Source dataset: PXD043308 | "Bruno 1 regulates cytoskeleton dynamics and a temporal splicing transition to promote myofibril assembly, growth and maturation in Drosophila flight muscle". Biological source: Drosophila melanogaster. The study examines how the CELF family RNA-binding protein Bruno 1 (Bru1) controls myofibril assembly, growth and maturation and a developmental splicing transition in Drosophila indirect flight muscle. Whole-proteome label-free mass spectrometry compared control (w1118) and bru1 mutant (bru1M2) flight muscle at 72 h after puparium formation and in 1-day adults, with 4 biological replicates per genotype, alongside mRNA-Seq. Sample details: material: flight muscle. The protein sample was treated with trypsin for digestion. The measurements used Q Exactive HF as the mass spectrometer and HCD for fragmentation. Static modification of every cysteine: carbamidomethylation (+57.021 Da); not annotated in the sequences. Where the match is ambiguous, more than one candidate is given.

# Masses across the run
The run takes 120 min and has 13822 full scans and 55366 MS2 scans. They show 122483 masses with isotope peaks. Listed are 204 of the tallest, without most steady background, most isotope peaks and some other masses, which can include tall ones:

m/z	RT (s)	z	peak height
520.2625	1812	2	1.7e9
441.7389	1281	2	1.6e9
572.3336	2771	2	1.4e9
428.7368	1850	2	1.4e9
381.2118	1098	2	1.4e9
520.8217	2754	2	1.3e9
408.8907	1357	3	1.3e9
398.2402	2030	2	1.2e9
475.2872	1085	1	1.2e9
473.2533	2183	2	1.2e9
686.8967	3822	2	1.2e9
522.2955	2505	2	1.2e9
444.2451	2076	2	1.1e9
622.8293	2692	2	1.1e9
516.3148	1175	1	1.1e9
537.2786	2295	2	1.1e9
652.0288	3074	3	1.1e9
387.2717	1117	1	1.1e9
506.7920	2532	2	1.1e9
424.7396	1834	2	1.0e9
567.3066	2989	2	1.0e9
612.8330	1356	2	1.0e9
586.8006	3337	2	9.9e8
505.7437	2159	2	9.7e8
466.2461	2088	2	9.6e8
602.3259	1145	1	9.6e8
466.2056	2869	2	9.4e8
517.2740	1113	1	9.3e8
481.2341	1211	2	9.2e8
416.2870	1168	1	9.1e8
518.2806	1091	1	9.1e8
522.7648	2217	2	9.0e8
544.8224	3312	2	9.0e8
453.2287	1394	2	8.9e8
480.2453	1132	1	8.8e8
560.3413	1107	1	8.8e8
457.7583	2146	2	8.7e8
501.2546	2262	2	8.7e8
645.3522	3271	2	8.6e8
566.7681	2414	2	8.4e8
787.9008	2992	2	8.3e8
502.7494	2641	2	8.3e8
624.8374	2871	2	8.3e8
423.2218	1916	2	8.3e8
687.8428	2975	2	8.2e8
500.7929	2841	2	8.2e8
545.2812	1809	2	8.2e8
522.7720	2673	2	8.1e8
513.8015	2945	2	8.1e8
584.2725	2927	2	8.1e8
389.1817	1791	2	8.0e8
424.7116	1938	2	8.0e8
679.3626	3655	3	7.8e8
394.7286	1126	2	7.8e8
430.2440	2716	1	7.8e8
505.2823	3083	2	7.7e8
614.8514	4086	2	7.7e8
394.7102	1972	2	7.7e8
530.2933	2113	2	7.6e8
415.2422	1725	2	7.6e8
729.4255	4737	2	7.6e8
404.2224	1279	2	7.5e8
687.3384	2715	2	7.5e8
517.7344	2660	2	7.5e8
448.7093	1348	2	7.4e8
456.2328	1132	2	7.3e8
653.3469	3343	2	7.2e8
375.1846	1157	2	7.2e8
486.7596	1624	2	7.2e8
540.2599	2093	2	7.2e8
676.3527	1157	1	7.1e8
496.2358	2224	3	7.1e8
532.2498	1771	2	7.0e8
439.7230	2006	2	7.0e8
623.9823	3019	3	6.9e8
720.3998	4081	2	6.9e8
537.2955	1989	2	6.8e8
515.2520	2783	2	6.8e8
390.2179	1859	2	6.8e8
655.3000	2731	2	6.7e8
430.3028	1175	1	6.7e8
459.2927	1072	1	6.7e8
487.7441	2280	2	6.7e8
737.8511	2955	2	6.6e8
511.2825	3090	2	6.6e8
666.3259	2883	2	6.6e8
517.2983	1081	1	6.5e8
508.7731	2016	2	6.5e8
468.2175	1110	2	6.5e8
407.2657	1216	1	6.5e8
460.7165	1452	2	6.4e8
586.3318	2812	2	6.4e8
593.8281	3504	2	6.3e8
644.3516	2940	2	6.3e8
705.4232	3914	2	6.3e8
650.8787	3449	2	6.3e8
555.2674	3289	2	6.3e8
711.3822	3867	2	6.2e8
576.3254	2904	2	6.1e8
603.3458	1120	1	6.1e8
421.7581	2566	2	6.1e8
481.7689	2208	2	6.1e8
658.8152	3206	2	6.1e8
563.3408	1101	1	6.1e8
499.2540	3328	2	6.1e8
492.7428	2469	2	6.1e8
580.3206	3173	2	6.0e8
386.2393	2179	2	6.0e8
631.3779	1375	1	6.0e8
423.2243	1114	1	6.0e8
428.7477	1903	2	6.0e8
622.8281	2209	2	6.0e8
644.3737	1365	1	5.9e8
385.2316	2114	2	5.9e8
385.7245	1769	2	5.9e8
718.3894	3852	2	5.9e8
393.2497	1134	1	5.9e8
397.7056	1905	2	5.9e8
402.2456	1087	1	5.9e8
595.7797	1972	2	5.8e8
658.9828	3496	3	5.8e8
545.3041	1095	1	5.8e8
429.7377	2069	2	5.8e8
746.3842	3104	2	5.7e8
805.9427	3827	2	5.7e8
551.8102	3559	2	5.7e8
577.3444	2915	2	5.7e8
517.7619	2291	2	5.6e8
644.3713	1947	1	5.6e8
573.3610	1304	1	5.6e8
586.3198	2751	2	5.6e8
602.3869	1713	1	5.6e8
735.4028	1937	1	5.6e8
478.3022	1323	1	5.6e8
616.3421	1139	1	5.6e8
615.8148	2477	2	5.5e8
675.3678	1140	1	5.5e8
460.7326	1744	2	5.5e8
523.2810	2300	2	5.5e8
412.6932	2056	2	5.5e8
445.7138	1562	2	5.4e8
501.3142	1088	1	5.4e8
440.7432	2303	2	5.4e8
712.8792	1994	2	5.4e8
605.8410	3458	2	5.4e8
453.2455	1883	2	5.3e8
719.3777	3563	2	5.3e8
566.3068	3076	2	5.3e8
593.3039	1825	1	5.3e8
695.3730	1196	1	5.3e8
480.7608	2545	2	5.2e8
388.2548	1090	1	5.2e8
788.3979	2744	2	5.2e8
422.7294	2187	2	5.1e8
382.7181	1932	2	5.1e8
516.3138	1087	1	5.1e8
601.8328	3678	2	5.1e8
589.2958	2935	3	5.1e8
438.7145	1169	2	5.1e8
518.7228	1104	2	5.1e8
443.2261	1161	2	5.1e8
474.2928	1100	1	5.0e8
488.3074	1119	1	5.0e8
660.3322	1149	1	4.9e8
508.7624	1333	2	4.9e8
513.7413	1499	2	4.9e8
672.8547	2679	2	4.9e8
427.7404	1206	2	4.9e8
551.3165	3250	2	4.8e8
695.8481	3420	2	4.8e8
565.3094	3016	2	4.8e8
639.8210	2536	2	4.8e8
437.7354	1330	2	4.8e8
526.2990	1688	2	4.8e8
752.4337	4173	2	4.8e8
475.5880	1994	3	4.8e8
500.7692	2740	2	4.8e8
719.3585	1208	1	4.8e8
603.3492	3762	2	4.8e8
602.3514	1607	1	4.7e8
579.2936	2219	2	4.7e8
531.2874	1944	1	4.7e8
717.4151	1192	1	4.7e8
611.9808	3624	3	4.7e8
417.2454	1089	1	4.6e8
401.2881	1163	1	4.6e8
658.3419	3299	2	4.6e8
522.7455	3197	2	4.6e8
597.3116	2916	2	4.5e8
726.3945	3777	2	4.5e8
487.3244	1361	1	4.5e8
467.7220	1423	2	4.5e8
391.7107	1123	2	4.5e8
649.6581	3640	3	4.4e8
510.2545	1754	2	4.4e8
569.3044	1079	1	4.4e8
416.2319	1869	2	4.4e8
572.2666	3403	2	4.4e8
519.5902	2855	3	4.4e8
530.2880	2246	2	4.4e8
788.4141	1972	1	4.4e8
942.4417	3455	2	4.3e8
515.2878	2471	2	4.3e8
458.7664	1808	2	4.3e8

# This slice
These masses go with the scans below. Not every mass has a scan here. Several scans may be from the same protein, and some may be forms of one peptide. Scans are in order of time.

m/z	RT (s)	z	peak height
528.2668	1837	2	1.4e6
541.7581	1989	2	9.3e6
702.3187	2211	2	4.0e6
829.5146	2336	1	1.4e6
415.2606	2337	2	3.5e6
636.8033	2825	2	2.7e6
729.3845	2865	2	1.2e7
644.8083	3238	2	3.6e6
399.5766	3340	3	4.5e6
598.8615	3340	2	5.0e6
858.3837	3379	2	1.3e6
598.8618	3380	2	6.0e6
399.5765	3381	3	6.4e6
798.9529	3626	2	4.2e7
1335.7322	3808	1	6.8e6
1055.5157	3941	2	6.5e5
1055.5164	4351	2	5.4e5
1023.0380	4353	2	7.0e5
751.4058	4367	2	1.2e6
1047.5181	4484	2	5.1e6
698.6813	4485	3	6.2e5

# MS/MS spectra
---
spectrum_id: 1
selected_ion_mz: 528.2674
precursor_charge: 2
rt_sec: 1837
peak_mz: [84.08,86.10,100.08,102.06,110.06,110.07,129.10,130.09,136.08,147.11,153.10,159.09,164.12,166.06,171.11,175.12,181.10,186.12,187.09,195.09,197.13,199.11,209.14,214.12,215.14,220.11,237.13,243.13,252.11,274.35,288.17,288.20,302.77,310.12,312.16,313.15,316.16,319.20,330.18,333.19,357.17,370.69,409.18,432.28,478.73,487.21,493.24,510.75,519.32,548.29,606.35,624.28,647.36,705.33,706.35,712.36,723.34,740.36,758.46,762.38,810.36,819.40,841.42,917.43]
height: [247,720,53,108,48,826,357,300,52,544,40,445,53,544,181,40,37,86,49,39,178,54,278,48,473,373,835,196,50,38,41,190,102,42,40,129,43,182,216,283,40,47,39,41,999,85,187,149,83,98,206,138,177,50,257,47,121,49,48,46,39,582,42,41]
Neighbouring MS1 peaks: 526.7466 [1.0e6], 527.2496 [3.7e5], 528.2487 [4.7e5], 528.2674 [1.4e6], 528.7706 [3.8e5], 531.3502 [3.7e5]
Possible sequences: {"VHGDVGSAWK": "almost certain, 99%"}
Source protein: Chitinase-like protein Idgf3 (Idgf3, Q8MLZ7)
Fragment annotation:
84.08 → K-NH3 immonium
110.07 → H immonium
129.10 → y1-H2O
130.09 → y1-NH3
147.11 → y1
159.09 → W immonium
195.09 → internal HG
209.14 → a2
237.13 → b2
310.12 → internal HGD
316.16 → y2-NH3
333.19 → y2
409.18 → b4
478.73 → y9^2
548.29 → y5
647.36 → y6
705.33 → b8-H2O
723.34 → b8
762.38 → y7
819.40 → y8

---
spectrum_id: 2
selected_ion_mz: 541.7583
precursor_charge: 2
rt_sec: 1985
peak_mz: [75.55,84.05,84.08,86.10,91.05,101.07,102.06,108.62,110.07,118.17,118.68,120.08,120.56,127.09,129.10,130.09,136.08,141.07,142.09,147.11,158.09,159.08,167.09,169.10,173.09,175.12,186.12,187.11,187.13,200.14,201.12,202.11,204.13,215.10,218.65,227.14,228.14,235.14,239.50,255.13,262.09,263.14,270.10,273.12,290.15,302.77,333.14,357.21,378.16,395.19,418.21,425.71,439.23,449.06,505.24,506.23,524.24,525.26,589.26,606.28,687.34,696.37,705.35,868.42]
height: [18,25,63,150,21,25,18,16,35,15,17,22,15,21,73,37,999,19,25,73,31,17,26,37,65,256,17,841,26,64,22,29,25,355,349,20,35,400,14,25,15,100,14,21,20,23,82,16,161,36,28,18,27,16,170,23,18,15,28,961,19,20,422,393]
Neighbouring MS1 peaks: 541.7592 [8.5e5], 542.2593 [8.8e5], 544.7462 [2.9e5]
Possible sequences: {"DVYVTSQDR": "almost certain, 99%"}
Source protein: NADH dehydrogenase [ubiquinone] 1 alpha subcomplex assembly factor 4 (NdufAF4, Q9VH39)
Fragment annotation:
84.05 → Q-NH3 immonium
101.07 → Q immonium
136.08 → Y immonium
158.09 → y1-NH3
175.12 → y1
187.11 → a2
201.12 → internal VT
215.10 → b2
235.14 → internal VY-CO
263.14 → internal VY
273.12 → y2-NH3
290.15 → y2
378.16 → b3
418.21 → y3
505.24 → y4
589.26 → y5-NH3
606.28 → y5
687.34 → y6-H2O
705.35 → y6
868.42 → y7

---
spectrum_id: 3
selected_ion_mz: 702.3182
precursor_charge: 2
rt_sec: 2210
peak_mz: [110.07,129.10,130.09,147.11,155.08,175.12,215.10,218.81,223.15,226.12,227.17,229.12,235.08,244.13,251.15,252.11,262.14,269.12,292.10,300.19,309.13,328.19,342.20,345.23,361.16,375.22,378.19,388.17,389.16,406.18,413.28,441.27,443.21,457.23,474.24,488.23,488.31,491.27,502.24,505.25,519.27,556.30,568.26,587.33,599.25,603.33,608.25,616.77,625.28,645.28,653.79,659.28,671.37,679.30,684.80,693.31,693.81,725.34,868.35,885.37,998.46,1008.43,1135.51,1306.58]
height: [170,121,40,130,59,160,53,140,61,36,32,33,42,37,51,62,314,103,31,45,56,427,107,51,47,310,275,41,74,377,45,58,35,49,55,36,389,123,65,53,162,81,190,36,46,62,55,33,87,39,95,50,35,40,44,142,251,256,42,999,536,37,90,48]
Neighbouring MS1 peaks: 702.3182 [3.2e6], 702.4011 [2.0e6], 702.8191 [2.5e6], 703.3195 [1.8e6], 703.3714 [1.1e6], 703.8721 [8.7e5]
Possible sequences: unassigned

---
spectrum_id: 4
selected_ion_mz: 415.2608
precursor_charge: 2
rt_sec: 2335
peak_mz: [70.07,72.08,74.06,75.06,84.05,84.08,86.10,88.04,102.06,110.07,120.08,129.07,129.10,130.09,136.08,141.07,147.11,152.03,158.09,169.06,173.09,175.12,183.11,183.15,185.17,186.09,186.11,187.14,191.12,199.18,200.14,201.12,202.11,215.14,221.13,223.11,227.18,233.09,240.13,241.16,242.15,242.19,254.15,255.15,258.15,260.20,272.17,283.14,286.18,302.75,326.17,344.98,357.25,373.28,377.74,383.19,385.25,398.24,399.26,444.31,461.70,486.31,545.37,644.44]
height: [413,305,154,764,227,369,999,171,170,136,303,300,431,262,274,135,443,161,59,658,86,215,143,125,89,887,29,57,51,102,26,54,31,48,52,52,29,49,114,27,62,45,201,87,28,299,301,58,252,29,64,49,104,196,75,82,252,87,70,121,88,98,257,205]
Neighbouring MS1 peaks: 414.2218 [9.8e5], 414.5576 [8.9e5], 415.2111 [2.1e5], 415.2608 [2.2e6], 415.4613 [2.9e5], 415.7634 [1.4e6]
Possible sequences: {"GQVTALIK": "almost certain, 99%"}
Source protein: Chitinase-like protein Idgf3 (Idgf3, Q8MLZ7)
Fragment annotation:
72.08 → V immonium
74.06 → T immonium
84.05 → Q-NH3 immonium
84.08 → K-NH3 immonium
86.10 → L/I immonium
129.10 → y1-H2O
130.09 → y1-NH3
147.11 → y1
158.09 → a2
169.06 → b2-NH3
186.09 → b2
242.19 → y2-H2O
260.20 → y2
286.18 → internal TAL
373.28 → y3
377.74 → y7-H2O^2
385.25 → internal VTAL
399.26 → internal TALI
444.31 → y4
545.37 → y5
644.44 → y6

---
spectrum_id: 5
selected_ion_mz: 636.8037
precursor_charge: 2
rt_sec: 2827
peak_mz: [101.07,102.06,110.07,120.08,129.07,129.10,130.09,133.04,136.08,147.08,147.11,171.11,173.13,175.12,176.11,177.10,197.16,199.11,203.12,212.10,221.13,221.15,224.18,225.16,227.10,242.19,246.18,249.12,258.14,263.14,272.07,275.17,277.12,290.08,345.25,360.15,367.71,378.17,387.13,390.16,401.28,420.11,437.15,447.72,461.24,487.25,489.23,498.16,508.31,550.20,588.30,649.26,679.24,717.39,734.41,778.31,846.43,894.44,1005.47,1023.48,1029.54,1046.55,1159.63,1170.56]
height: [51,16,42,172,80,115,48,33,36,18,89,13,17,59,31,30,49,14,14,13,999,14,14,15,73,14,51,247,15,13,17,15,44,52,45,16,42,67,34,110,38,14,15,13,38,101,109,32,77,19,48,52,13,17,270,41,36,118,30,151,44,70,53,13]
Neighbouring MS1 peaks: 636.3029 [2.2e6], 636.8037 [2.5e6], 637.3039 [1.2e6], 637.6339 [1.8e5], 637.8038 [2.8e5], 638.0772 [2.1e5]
Possible sequences: {"TFECPEYVVK picked at isotope +1": "highly likely, 90%"}
Source protein: Succinate--CoA ligase [GDP-forming] subunit beta, mitochondrial (ScsbetaG, Q9V470)
Fragment annotation:
102.06 → E immonium
120.08 → F immonium
129.10 → y1-H2O
130.09 → y1-NH3
133.04 → C(cam) immonium
136.08 → Y immonium
147.11 → y1
199.11 → internal PE-CO
221.13 → a2
227.10 → internal PE
246.18 → y2
249.12 → b2
263.14 → internal YV
272.07 → internal EC-H2O
277.12 → internal FE
290.08 → internal EC
345.25 → y3
360.15 → b3-H2O
367.71 → y6^2
378.17 → b3
387.13 → internal ECP
390.16 → internal PEY
437.15 → internal FEC
447.72 → y7^2
489.23 → internal PEYV
508.31 → y4
550.20 → internal CPEY
588.30 → internal PEYVV
717.39 → y6-NH3
734.41 → y6
894.44 → y7
1005.47 → y8-H2O
1023.48 → y8
1170.56 → y9

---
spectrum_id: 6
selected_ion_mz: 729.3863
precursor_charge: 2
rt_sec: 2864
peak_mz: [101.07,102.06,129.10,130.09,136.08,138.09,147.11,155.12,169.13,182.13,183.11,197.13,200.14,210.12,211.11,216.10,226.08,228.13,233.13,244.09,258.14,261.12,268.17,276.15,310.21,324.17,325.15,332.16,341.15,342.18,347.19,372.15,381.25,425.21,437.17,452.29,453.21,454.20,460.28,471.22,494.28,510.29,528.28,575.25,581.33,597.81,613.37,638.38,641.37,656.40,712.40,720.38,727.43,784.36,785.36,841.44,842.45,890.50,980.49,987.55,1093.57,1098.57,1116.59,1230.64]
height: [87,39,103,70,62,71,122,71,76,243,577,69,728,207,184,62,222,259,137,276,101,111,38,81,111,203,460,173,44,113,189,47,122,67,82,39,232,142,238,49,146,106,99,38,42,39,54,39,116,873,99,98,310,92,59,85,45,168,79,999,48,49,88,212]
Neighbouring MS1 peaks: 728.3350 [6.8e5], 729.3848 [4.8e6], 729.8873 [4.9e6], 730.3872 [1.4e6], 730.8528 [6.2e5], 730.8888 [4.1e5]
Possible sequences: {"QVNEPYAPVLAEK": "almost certain, 99%"}
Source protein: LD30122p (Vap33, Q9W4N8)
Fragment annotation:
101.07 → a1
102.06 → E immonium
129.10 → y1-H2O
130.09 → y1-NH3
136.08 → Y immonium
147.11 → y1
169.13 → internal PV-CO
197.13 → internal PV
200.14 → a2
210.12 → b2-H2O
211.11 → b2-NH3
216.10 → internal NE-CO
226.08 → internal NE-H2O
228.13 → b2
233.13 → internal PY-CO
244.09 → internal NE
258.14 → y2-H2O
261.12 → internal PY
268.17 → internal APV
276.15 → y2
310.21 → internal PVL
324.17 → b3-H2O
325.15 → b3-NH3
332.16 → internal PYA
341.15 → internal NEP
342.18 → b3
347.19 → y3
381.25 → internal APVL
453.21 → b4-H2O
454.20 → b4-NH3
460.28 → y4
471.22 → b4
494.28 → y9^2
510.29 → internal PVLAE
528.28 → internal PYAPV
638.38 → y6-H2O
641.37 → internal PYAPVL
656.40 → y6
720.38 → prec-H2O^2
727.43 → y7
784.36 → b7-H2O
890.50 → y8
980.49 → b9-H2O
987.55 → y9
1093.57 → b10-H2O
1098.57 → y10-H2O
1116.59 → y10
1230.64 → y11

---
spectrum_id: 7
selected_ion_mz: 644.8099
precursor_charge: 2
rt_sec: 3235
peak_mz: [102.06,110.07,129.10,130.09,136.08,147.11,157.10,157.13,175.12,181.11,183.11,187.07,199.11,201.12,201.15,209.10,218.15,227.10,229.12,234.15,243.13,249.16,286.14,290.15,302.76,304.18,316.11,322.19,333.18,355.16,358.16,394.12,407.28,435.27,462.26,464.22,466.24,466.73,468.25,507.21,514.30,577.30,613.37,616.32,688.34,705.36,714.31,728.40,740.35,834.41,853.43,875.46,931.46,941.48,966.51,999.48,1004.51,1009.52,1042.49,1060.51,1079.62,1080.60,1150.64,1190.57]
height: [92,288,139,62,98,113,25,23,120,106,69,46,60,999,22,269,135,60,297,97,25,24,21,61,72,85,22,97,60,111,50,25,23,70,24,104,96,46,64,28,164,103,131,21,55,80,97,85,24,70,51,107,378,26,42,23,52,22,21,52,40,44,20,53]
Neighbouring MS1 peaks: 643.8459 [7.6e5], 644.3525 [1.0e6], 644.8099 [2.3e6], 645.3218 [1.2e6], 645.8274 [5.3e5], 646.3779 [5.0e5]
Possible sequences: {"DLEPEQLMDAK": "almost certain, 99%"}
Source protein: LD30122p (Vap33, Q9W4N8)
Fragment annotation:
102.06 → E immonium
129.10 → y1-H2O
130.09 → y1-NH3
147.11 → y1
187.07 → internal DA
199.11 → internal EP-CO
201.12 → a2
218.15 → y2
227.10 → internal EP
229.12 → b2
243.13 → internal LE
333.18 → y3
355.16 → internal PEQ
358.16 → b3
464.22 → y4
468.25 → internal PEQL
577.30 → y5
688.34 → y6-NH3
705.36 → y6
714.31 → internal PEQLMD
834.41 → y7
931.46 → y8
1042.49 → y9-H2O
1060.51 → y9
Another precursor seems to contribute: VGEEFDVPLER (2+, m/z 645.32): b2 157.10, y1 175.12, b3 286.14, y4 514.30, y5 613.37, y6 728.40, y7 875.46, y8 1004.51, y10 1190.57

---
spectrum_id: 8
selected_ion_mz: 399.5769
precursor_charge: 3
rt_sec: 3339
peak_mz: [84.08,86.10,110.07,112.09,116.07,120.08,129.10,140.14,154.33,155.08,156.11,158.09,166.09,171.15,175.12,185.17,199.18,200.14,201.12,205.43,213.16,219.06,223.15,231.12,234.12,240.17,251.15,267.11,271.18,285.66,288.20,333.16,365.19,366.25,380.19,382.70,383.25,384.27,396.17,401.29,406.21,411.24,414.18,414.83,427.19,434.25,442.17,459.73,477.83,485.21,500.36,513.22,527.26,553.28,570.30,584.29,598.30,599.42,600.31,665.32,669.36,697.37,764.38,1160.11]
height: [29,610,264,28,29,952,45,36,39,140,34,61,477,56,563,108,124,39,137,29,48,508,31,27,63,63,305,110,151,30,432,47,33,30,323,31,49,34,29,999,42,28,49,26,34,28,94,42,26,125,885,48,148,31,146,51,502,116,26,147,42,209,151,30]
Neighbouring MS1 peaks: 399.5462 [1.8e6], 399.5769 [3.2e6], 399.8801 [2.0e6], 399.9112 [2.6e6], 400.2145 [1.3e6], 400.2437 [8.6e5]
Possible sequences: {"LHEFAVVLLR": "almost certain, 99%"}
Source protein: Z band alternatively spliced PDZ-motif protein 66, isoform M (Zasp66, E1JI76)
Fragment annotation:
86.10 → L/I immonium
110.07 → H immonium
112.09 → R-NH3 immonium
120.08 → F immonium
158.09 → y1-NH3
175.12 → y1
185.17 → internal VL-CO
213.16 → internal VL
223.15 → a2
251.15 → b2
267.11 → internal HE
271.18 → y2-NH3
288.20 → y2
380.19 → b3
384.27 → y3-NH3
396.17 → internal HEF-H2O
401.29 → y3
414.18 → internal HEF
485.21 → internal HEFA
500.36 → y4
527.26 → b4
570.30 → a5
598.30 → b5
599.42 → y5
697.37 → b6

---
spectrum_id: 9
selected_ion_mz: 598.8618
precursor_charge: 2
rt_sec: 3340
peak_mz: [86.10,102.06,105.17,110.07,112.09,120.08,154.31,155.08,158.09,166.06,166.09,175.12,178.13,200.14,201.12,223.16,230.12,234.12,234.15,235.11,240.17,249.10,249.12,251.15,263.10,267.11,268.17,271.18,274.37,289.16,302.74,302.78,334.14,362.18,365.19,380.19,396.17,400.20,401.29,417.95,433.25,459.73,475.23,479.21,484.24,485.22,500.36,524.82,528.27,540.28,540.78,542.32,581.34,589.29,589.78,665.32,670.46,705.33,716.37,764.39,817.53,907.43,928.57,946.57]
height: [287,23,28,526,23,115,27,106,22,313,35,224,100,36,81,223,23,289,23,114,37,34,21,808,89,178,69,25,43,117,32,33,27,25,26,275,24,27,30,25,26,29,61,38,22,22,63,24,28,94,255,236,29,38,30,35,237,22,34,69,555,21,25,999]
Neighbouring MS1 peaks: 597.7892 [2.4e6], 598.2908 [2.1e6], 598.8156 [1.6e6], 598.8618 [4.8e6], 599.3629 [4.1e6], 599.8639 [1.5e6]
The same neutral mass as scan 8, at another charge and at about the same time. The peaks in common include that scan's b2, b3, y1, y3 and y4.
Possible sequences: {"LHEFAVVLLR": "almost certain, 99%"}
Source protein: Z band alternatively spliced PDZ-motif protein 66, isoform M (Zasp66, E1JI76)
Fragment annotation:
86.10 → L/I immonium
102.06 → E immonium
110.07 → H immonium
112.09 → R-NH3 immonium
120.08 → F immonium
158.09 → y1-NH3
175.12 → y1
223.16 → a2
249.10 → internal HE-H2O
251.15 → b2
267.11 → internal HE
271.18 → y2-NH3
362.18 → b3-H2O
380.19 → b3
401.29 → y3
485.22 → internal HEFA
500.36 → y4
542.32 → y9^2
670.46 → y6
817.53 → y7
928.57 → y8-H2O
946.57 → y8

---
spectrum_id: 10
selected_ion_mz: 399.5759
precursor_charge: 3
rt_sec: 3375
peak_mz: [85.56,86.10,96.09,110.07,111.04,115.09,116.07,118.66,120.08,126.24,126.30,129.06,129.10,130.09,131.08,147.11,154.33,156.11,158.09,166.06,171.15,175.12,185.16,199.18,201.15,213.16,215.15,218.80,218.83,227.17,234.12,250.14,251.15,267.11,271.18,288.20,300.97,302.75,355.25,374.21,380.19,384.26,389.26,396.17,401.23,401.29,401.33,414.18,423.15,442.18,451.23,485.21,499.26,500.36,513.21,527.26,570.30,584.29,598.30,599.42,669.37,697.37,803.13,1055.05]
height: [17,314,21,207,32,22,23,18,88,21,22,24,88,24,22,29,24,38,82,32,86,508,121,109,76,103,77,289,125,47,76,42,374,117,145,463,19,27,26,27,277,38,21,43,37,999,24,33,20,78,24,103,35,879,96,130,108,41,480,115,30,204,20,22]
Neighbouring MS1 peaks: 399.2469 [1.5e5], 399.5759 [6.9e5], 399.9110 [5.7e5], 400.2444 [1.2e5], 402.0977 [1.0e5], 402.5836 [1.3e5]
Same precursor as scan 8. The peaks in common include that scan's b4, b5, b6, y1, y2, y3, y4 and y5.
Possible sequences: {"LHEFAVVLLR": "almost certain, 99%"}
Source protein: Z band alternatively spliced PDZ-motif protein 66, isoform M (Zasp66, E1JI76)
Fragment annotation:
86.10 → L/I immonium
110.07 → H immonium
120.08 → F immonium
158.09 → y1-NH3
175.12 → y1
185.16 → internal VL-CO
199.18 → internal LL-CO
201.15 → y3^2
213.16 → internal VL
227.17 → internal LL
251.15 → b2
267.11 → internal HE
271.18 → y2-NH3
288.20 → y2
380.19 → b3
384.26 → y3-NH3
396.17 → internal HEF-H2O
401.29 → y3
414.18 → internal HEF
485.21 → internal HEFA
499.26 → a4
500.36 → y4
527.26 → b4
570.30 → a5
598.30 → b5
599.42 → y5
697.37 → b6

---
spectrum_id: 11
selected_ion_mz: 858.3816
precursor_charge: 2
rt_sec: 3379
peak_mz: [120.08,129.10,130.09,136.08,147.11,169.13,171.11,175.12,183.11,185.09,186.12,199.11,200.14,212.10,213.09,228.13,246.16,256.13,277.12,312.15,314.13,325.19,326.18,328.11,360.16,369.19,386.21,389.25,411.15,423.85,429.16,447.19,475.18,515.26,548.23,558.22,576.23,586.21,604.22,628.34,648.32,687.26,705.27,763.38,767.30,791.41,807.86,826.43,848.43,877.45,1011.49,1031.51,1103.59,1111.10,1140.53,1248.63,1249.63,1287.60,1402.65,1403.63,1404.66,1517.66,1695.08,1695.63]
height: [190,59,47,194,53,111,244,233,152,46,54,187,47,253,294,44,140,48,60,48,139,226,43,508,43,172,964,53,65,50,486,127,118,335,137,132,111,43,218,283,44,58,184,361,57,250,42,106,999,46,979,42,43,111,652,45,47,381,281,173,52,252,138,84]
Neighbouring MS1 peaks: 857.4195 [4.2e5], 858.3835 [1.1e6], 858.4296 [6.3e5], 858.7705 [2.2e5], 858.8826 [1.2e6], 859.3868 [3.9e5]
Possible sequences: {"TPDDFEYGYLEPNR": "almost certain, 99%"}
Source protein: NADH dehydrogenase [ubiquinone] 1 alpha subcomplex assembly factor 4 (NdufAF4, Q9VH39)
Fragment annotation:
120.08 → F immonium
136.08 → Y immonium
171.11 → a2
175.12 → y1
185.09 → internal PD-CO
199.11 → b2
212.10 → internal PN
213.09 → internal PD
277.12 → internal FE
314.13 → b3
328.11 → internal PDD
369.19 → y3-NH3
386.21 → y3
411.15 → b4-H2O
429.16 → b4
475.18 → internal PDDF
515.26 → y4
548.23 → a5
558.22 → b5-H2O
576.23 → b5
628.34 → y5
687.26 → b6-H2O
705.27 → b6
791.41 → y6
807.86 → y13^2
848.43 → y7
1011.49 → y8
1140.53 → y9
1287.60 → y10
1517.66 → y12

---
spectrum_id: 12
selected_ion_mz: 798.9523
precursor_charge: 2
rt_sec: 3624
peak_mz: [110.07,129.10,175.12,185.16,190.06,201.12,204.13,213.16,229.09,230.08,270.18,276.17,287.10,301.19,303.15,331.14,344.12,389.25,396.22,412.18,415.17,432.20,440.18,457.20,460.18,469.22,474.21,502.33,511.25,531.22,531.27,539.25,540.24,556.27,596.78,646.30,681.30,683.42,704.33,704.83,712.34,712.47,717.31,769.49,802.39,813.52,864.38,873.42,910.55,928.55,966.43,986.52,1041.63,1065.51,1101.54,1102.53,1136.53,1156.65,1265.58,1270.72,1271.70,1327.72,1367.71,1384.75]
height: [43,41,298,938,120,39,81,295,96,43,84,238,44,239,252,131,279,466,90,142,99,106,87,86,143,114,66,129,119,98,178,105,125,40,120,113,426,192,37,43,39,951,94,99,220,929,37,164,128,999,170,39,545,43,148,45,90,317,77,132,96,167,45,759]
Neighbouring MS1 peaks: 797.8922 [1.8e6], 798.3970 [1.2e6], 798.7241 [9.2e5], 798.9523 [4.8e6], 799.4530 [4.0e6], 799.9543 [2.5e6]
Possible sequences: {"LVGGNDLDTPLIITR": "almost certain, 99%"}
Source protein: Z band alternatively spliced PDZ-motif protein 66, isoform M (Zasp66, E1JI76)
Fragment annotation:
175.12 → y1
185.16 → a2
213.16 → b2
229.09 → internal GGN
230.08 → internal ND
270.18 → b3
276.17 → y2
287.10 → internal GND
344.12 → internal GGND
389.25 → y3
502.33 → y4
539.25 → b6-NH3
556.27 → b6
712.47 → y6
813.52 → y7
910.55 → y8-H2O
928.55 → y8
1041.63 → y9
1156.65 → y10
1327.72 → y12
1367.71 → y13-NH3
1384.75 → y13
Another precursor seems to contribute: DHHQAQFTNLVDIAGVDVPCR (3+, m/z 798.05): y3 432.20, y4 531.27, y5 646.30, b6 717.31, y7 802.39, b7 864.38, y8 873.42

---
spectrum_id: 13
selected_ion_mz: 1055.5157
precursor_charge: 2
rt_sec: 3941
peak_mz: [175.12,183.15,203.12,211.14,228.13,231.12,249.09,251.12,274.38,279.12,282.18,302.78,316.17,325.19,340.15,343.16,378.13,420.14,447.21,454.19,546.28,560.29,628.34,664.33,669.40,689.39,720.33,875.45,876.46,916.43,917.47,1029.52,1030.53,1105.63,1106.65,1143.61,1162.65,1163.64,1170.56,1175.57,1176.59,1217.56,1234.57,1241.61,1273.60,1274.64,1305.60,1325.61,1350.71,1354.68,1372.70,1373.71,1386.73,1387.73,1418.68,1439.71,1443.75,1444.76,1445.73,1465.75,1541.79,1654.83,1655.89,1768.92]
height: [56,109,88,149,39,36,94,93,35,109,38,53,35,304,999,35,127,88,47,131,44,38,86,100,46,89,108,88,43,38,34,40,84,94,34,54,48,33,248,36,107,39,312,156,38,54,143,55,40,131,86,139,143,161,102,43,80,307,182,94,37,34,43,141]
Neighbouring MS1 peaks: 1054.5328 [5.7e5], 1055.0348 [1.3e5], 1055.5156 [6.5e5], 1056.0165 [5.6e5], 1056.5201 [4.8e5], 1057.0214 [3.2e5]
Possible sequences: {"FMVQSVLAPM(ox)DADLSDLNK": "highly likely, 90%"}
Source protein: LD30122p (Vap33, Q9W4N8)
Fragment annotation:
251.12 → a2
279.12 → b2
689.39 → y6
875.45 → y8
876.46 → b8
1170.56 → y11-CH4SO
1217.56 → b11-H2O
1234.57 → y11
1241.61 → y12-CH4SO
1305.60 → y12
1354.68 → y13-CH4SO
1418.68 → y13

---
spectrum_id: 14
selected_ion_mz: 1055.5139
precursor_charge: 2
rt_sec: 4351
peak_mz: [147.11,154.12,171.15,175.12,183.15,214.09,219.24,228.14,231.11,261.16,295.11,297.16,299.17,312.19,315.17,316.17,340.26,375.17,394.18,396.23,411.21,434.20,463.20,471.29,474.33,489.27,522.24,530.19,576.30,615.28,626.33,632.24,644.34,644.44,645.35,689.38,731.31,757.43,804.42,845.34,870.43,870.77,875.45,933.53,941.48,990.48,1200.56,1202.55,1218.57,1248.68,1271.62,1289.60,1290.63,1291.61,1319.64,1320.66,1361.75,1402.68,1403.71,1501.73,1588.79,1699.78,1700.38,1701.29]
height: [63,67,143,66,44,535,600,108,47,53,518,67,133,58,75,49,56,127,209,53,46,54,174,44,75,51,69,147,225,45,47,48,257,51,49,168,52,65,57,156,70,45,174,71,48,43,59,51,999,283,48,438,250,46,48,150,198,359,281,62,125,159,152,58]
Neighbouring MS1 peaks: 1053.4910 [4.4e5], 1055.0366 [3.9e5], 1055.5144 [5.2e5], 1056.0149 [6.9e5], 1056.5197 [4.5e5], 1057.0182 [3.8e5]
Possible sequences: {"FM(ox)VQSVLAPMDADLSDLNK": "almost certain, 99%"}
Source protein: LD30122p (Vap33, Q9W4N8)
Fragment annotation:
147.11 → y1
228.14 → internal VQ
231.11 → b2-CH4SO
261.16 → y2
295.11 → b2
297.16 → internal VQS-H2O
315.17 → internal VQS
375.17 → internal M(ox)VQ
394.18 → b3
489.27 → y4
522.24 → b4
530.19 → internal PMDAD
576.30 → y5
689.38 → y6
757.43 → b7-CH4SO
804.42 → y7
875.45 → y8
990.48 → y9
1200.56 → y11-H2O
1218.57 → y11
1289.60 → y12
1402.68 → y13
1501.73 → y14
1588.79 → y15

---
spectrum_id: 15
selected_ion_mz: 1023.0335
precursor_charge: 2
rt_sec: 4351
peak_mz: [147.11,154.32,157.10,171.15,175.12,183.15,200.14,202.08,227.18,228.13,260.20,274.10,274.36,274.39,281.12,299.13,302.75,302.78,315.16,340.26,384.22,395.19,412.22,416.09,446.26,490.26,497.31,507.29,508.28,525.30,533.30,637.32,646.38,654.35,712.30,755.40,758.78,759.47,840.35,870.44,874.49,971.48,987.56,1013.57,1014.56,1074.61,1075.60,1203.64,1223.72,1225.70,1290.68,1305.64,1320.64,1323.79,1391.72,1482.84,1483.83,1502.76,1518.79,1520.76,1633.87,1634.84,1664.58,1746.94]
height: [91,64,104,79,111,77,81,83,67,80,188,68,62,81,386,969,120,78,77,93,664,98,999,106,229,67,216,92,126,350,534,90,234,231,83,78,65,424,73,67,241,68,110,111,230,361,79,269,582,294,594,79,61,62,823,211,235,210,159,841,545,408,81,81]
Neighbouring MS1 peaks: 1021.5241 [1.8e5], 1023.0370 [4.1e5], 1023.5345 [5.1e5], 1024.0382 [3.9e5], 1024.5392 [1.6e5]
Possible sequences: {"PSNLLETSESLDLLSGEIK": "almost certain, 99%"}
Source protein: LD30122p (Vap33, Q9W4N8)
Fragment annotation:
147.11 → y1
157.10 → a2
200.14 → internal NL-CO
202.08 → internal SN
228.13 → internal NL
260.20 → y2
281.12 → b3-H2O
299.13 → b3
315.16 → internal SNL
384.22 → a4
395.19 → b4-NH3
412.22 → b4
446.26 → y4
497.31 → a5
507.29 → b5-H2O
508.28 → b5-NH3
525.30 → b5
533.30 → y5
637.32 → b6-NH3
646.38 → y6
654.35 → b6
755.40 → b7
759.47 → y7
874.49 → y8
971.48 → b9
987.56 → y9
1074.61 → y10
1203.64 → y11
1290.68 → y12
1391.72 → y13
1502.76 → y14-H2O
1520.76 → y14
1633.87 → y15
1746.94 → y16

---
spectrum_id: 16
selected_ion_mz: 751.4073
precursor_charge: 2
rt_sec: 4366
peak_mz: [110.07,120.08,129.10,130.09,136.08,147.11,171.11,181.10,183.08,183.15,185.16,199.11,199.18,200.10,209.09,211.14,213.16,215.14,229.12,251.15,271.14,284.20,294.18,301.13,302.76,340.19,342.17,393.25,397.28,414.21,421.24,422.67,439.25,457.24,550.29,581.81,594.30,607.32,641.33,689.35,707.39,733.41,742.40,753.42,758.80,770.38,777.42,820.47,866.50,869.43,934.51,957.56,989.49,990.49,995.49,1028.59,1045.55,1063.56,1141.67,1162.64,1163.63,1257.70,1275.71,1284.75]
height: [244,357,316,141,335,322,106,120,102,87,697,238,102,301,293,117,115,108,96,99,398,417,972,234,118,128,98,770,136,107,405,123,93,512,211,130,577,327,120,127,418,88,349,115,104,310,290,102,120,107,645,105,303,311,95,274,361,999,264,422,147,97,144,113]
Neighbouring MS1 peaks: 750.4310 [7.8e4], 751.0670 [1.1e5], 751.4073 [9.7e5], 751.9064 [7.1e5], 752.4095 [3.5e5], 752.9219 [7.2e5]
Possible sequences: {"EPLVENILHYFK": "almost certain, 99%"}
Source protein: NADH dehydrogenase [ubiquinone] 1 alpha subcomplex assembly factor 4 (NdufAF4, Q9VH39)
Fragment annotation:
110.07 → H immonium
120.08 → F immonium
129.10 → y1-H2O
130.09 → y1-NH3
136.08 → Y immonium
147.11 → y1
183.15 → internal PL-CO
185.16 → internal LV-CO
199.11 → a2
209.09 → b2-H2O
211.14 → internal PL
213.16 → internal LV
229.12 → internal VE
251.15 → internal LH
294.18 → y2
301.13 → internal HY
340.19 → b3
414.21 → internal LHY
421.24 → b4-H2O
439.25 → b4
457.24 → y3
550.29 → b5-H2O
581.81 → y9^2
594.30 → y4
707.39 → y5
742.40 → prec-H2O^2
777.42 → b7-H2O
820.47 → y6
934.51 → y7
1045.55 → y8-H2O
1063.56 → y8
1162.64 → y9
1257.70 → y10-H2O
1275.71 → y10

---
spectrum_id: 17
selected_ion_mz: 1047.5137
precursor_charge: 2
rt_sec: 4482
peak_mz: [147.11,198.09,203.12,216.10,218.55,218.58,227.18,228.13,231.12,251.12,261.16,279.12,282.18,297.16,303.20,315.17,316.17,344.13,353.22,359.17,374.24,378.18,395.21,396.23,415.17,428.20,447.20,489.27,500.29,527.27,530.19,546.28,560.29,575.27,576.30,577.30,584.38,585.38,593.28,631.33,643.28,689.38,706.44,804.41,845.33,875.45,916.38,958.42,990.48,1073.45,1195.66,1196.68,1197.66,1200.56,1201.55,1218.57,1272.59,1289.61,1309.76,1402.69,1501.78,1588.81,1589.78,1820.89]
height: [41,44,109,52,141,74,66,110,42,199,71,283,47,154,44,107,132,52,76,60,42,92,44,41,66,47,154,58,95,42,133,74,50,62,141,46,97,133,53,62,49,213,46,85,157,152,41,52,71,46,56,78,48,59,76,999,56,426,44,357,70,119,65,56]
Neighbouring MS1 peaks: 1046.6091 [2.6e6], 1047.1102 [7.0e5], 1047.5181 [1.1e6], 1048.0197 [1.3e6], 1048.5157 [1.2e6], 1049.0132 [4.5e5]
Compared with scan 14, the neutral mass is about 16.00 Da lighter. The peaks in common include that scan's y6, y7, y8, y9, y11, y12, y13 and y15. Moved by the same mass: that scan's b2 to 279.12, b3 to 378.18.
Possible sequences: {"FMVQSVLAPMDADLSDLNK": "almost certain, 99%"}
Source protein: LD30122p (Vap33, Q9W4N8)
Fragment annotation:
147.11 → y1
198.09 → internal QS-H2O
216.10 → internal QS
228.13 → internal VQ
231.12 → internal MV
251.12 → a2
261.16 → y2
279.12 → b2
282.18 → internal LAP
297.16 → internal VQS-H2O
315.17 → internal VQS
344.13 → internal PMD
359.17 → internal MVQ
374.24 → y3
378.18 → b3
415.17 → internal APMD
489.27 → y4
575.27 → b5-H2O
576.30 → y5
593.28 → b5
643.28 → internal PMDADL
689.38 → y6
804.41 → y7
875.45 → y8
990.48 → y9
1200.56 → y11-H2O
1218.57 → y11
1289.61 → y12
1402.69 → y13
1501.78 → y14
1588.81 → y15

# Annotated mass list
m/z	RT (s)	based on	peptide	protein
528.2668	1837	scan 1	VHGDVGSAWK	Idgf3
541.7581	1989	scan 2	DVYVTSQDR	NdufAF4
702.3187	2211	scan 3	unassigned	-
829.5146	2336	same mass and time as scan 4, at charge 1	GQVTALIK	Idgf3
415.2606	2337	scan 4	GQVTALIK	Idgf3
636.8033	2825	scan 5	TFECPEYVVK picked at isotope +1	ScsbetaG
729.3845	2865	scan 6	QVNEPYAPVLAEK	Vap33
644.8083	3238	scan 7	DLEPEQLMDAK	Vap33
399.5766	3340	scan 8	LHEFAVVLLR	Zasp66
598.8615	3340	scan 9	LHEFAVVLLR	Zasp66
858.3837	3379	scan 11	TPDDFEYGYLEPNR	NdufAF4
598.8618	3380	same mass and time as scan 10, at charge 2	LHEFAVVLLR	Zasp66
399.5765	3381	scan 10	LHEFAVVLLR	Zasp66
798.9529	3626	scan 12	LVGGNDLDTPLIITR	Zasp66
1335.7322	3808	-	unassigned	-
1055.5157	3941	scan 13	FMVQSVLAPM(ox)DADLSDLNK	Vap33
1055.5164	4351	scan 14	FM(ox)VQSVLAPMDADLSDLNK	Vap33
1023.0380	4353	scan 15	PSNLLETSESLDLLSGEIK	Vap33
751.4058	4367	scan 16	EPLVENILHYFK	NdufAF4
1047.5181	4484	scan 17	FMVQSVLAPMDADLSDLNK	Vap33
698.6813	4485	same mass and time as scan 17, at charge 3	FMVQSVLAPMDADLSDLNK	Vap33

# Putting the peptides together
- Scans 1 and 4: 2 peptides of Chitinase-like protein Idgf3 (Idgf3, Q8MLZ7). These scans cover residues 162-171 and 192-199 of its 441 residues.
- Scans 2, 11 and 16: 3 peptides of NADH dehydrogenase [ubiquinone] 1 alpha subcomplex assembly factor 4 (NdufAF4, Q9VH39). These scans cover residues 70-78, 107-120 and 158-169 of its 203 residues.
- Scans 6, 7, 13, 14, 15 and 17: 4 peptides of LD30122p (Vap33, Q9W4N8). These scans cover residues 90-108, 112-122, 183-201 and 232-244 of its 269 residues.
- Scans 8, 9, 10 and 12: 2 peptides of Z band alternatively spliced PDZ-motif protein 66, isoform M (Zasp66, E1JI76). These scans cover residues 5-14 and 25-39 of its 322 residues.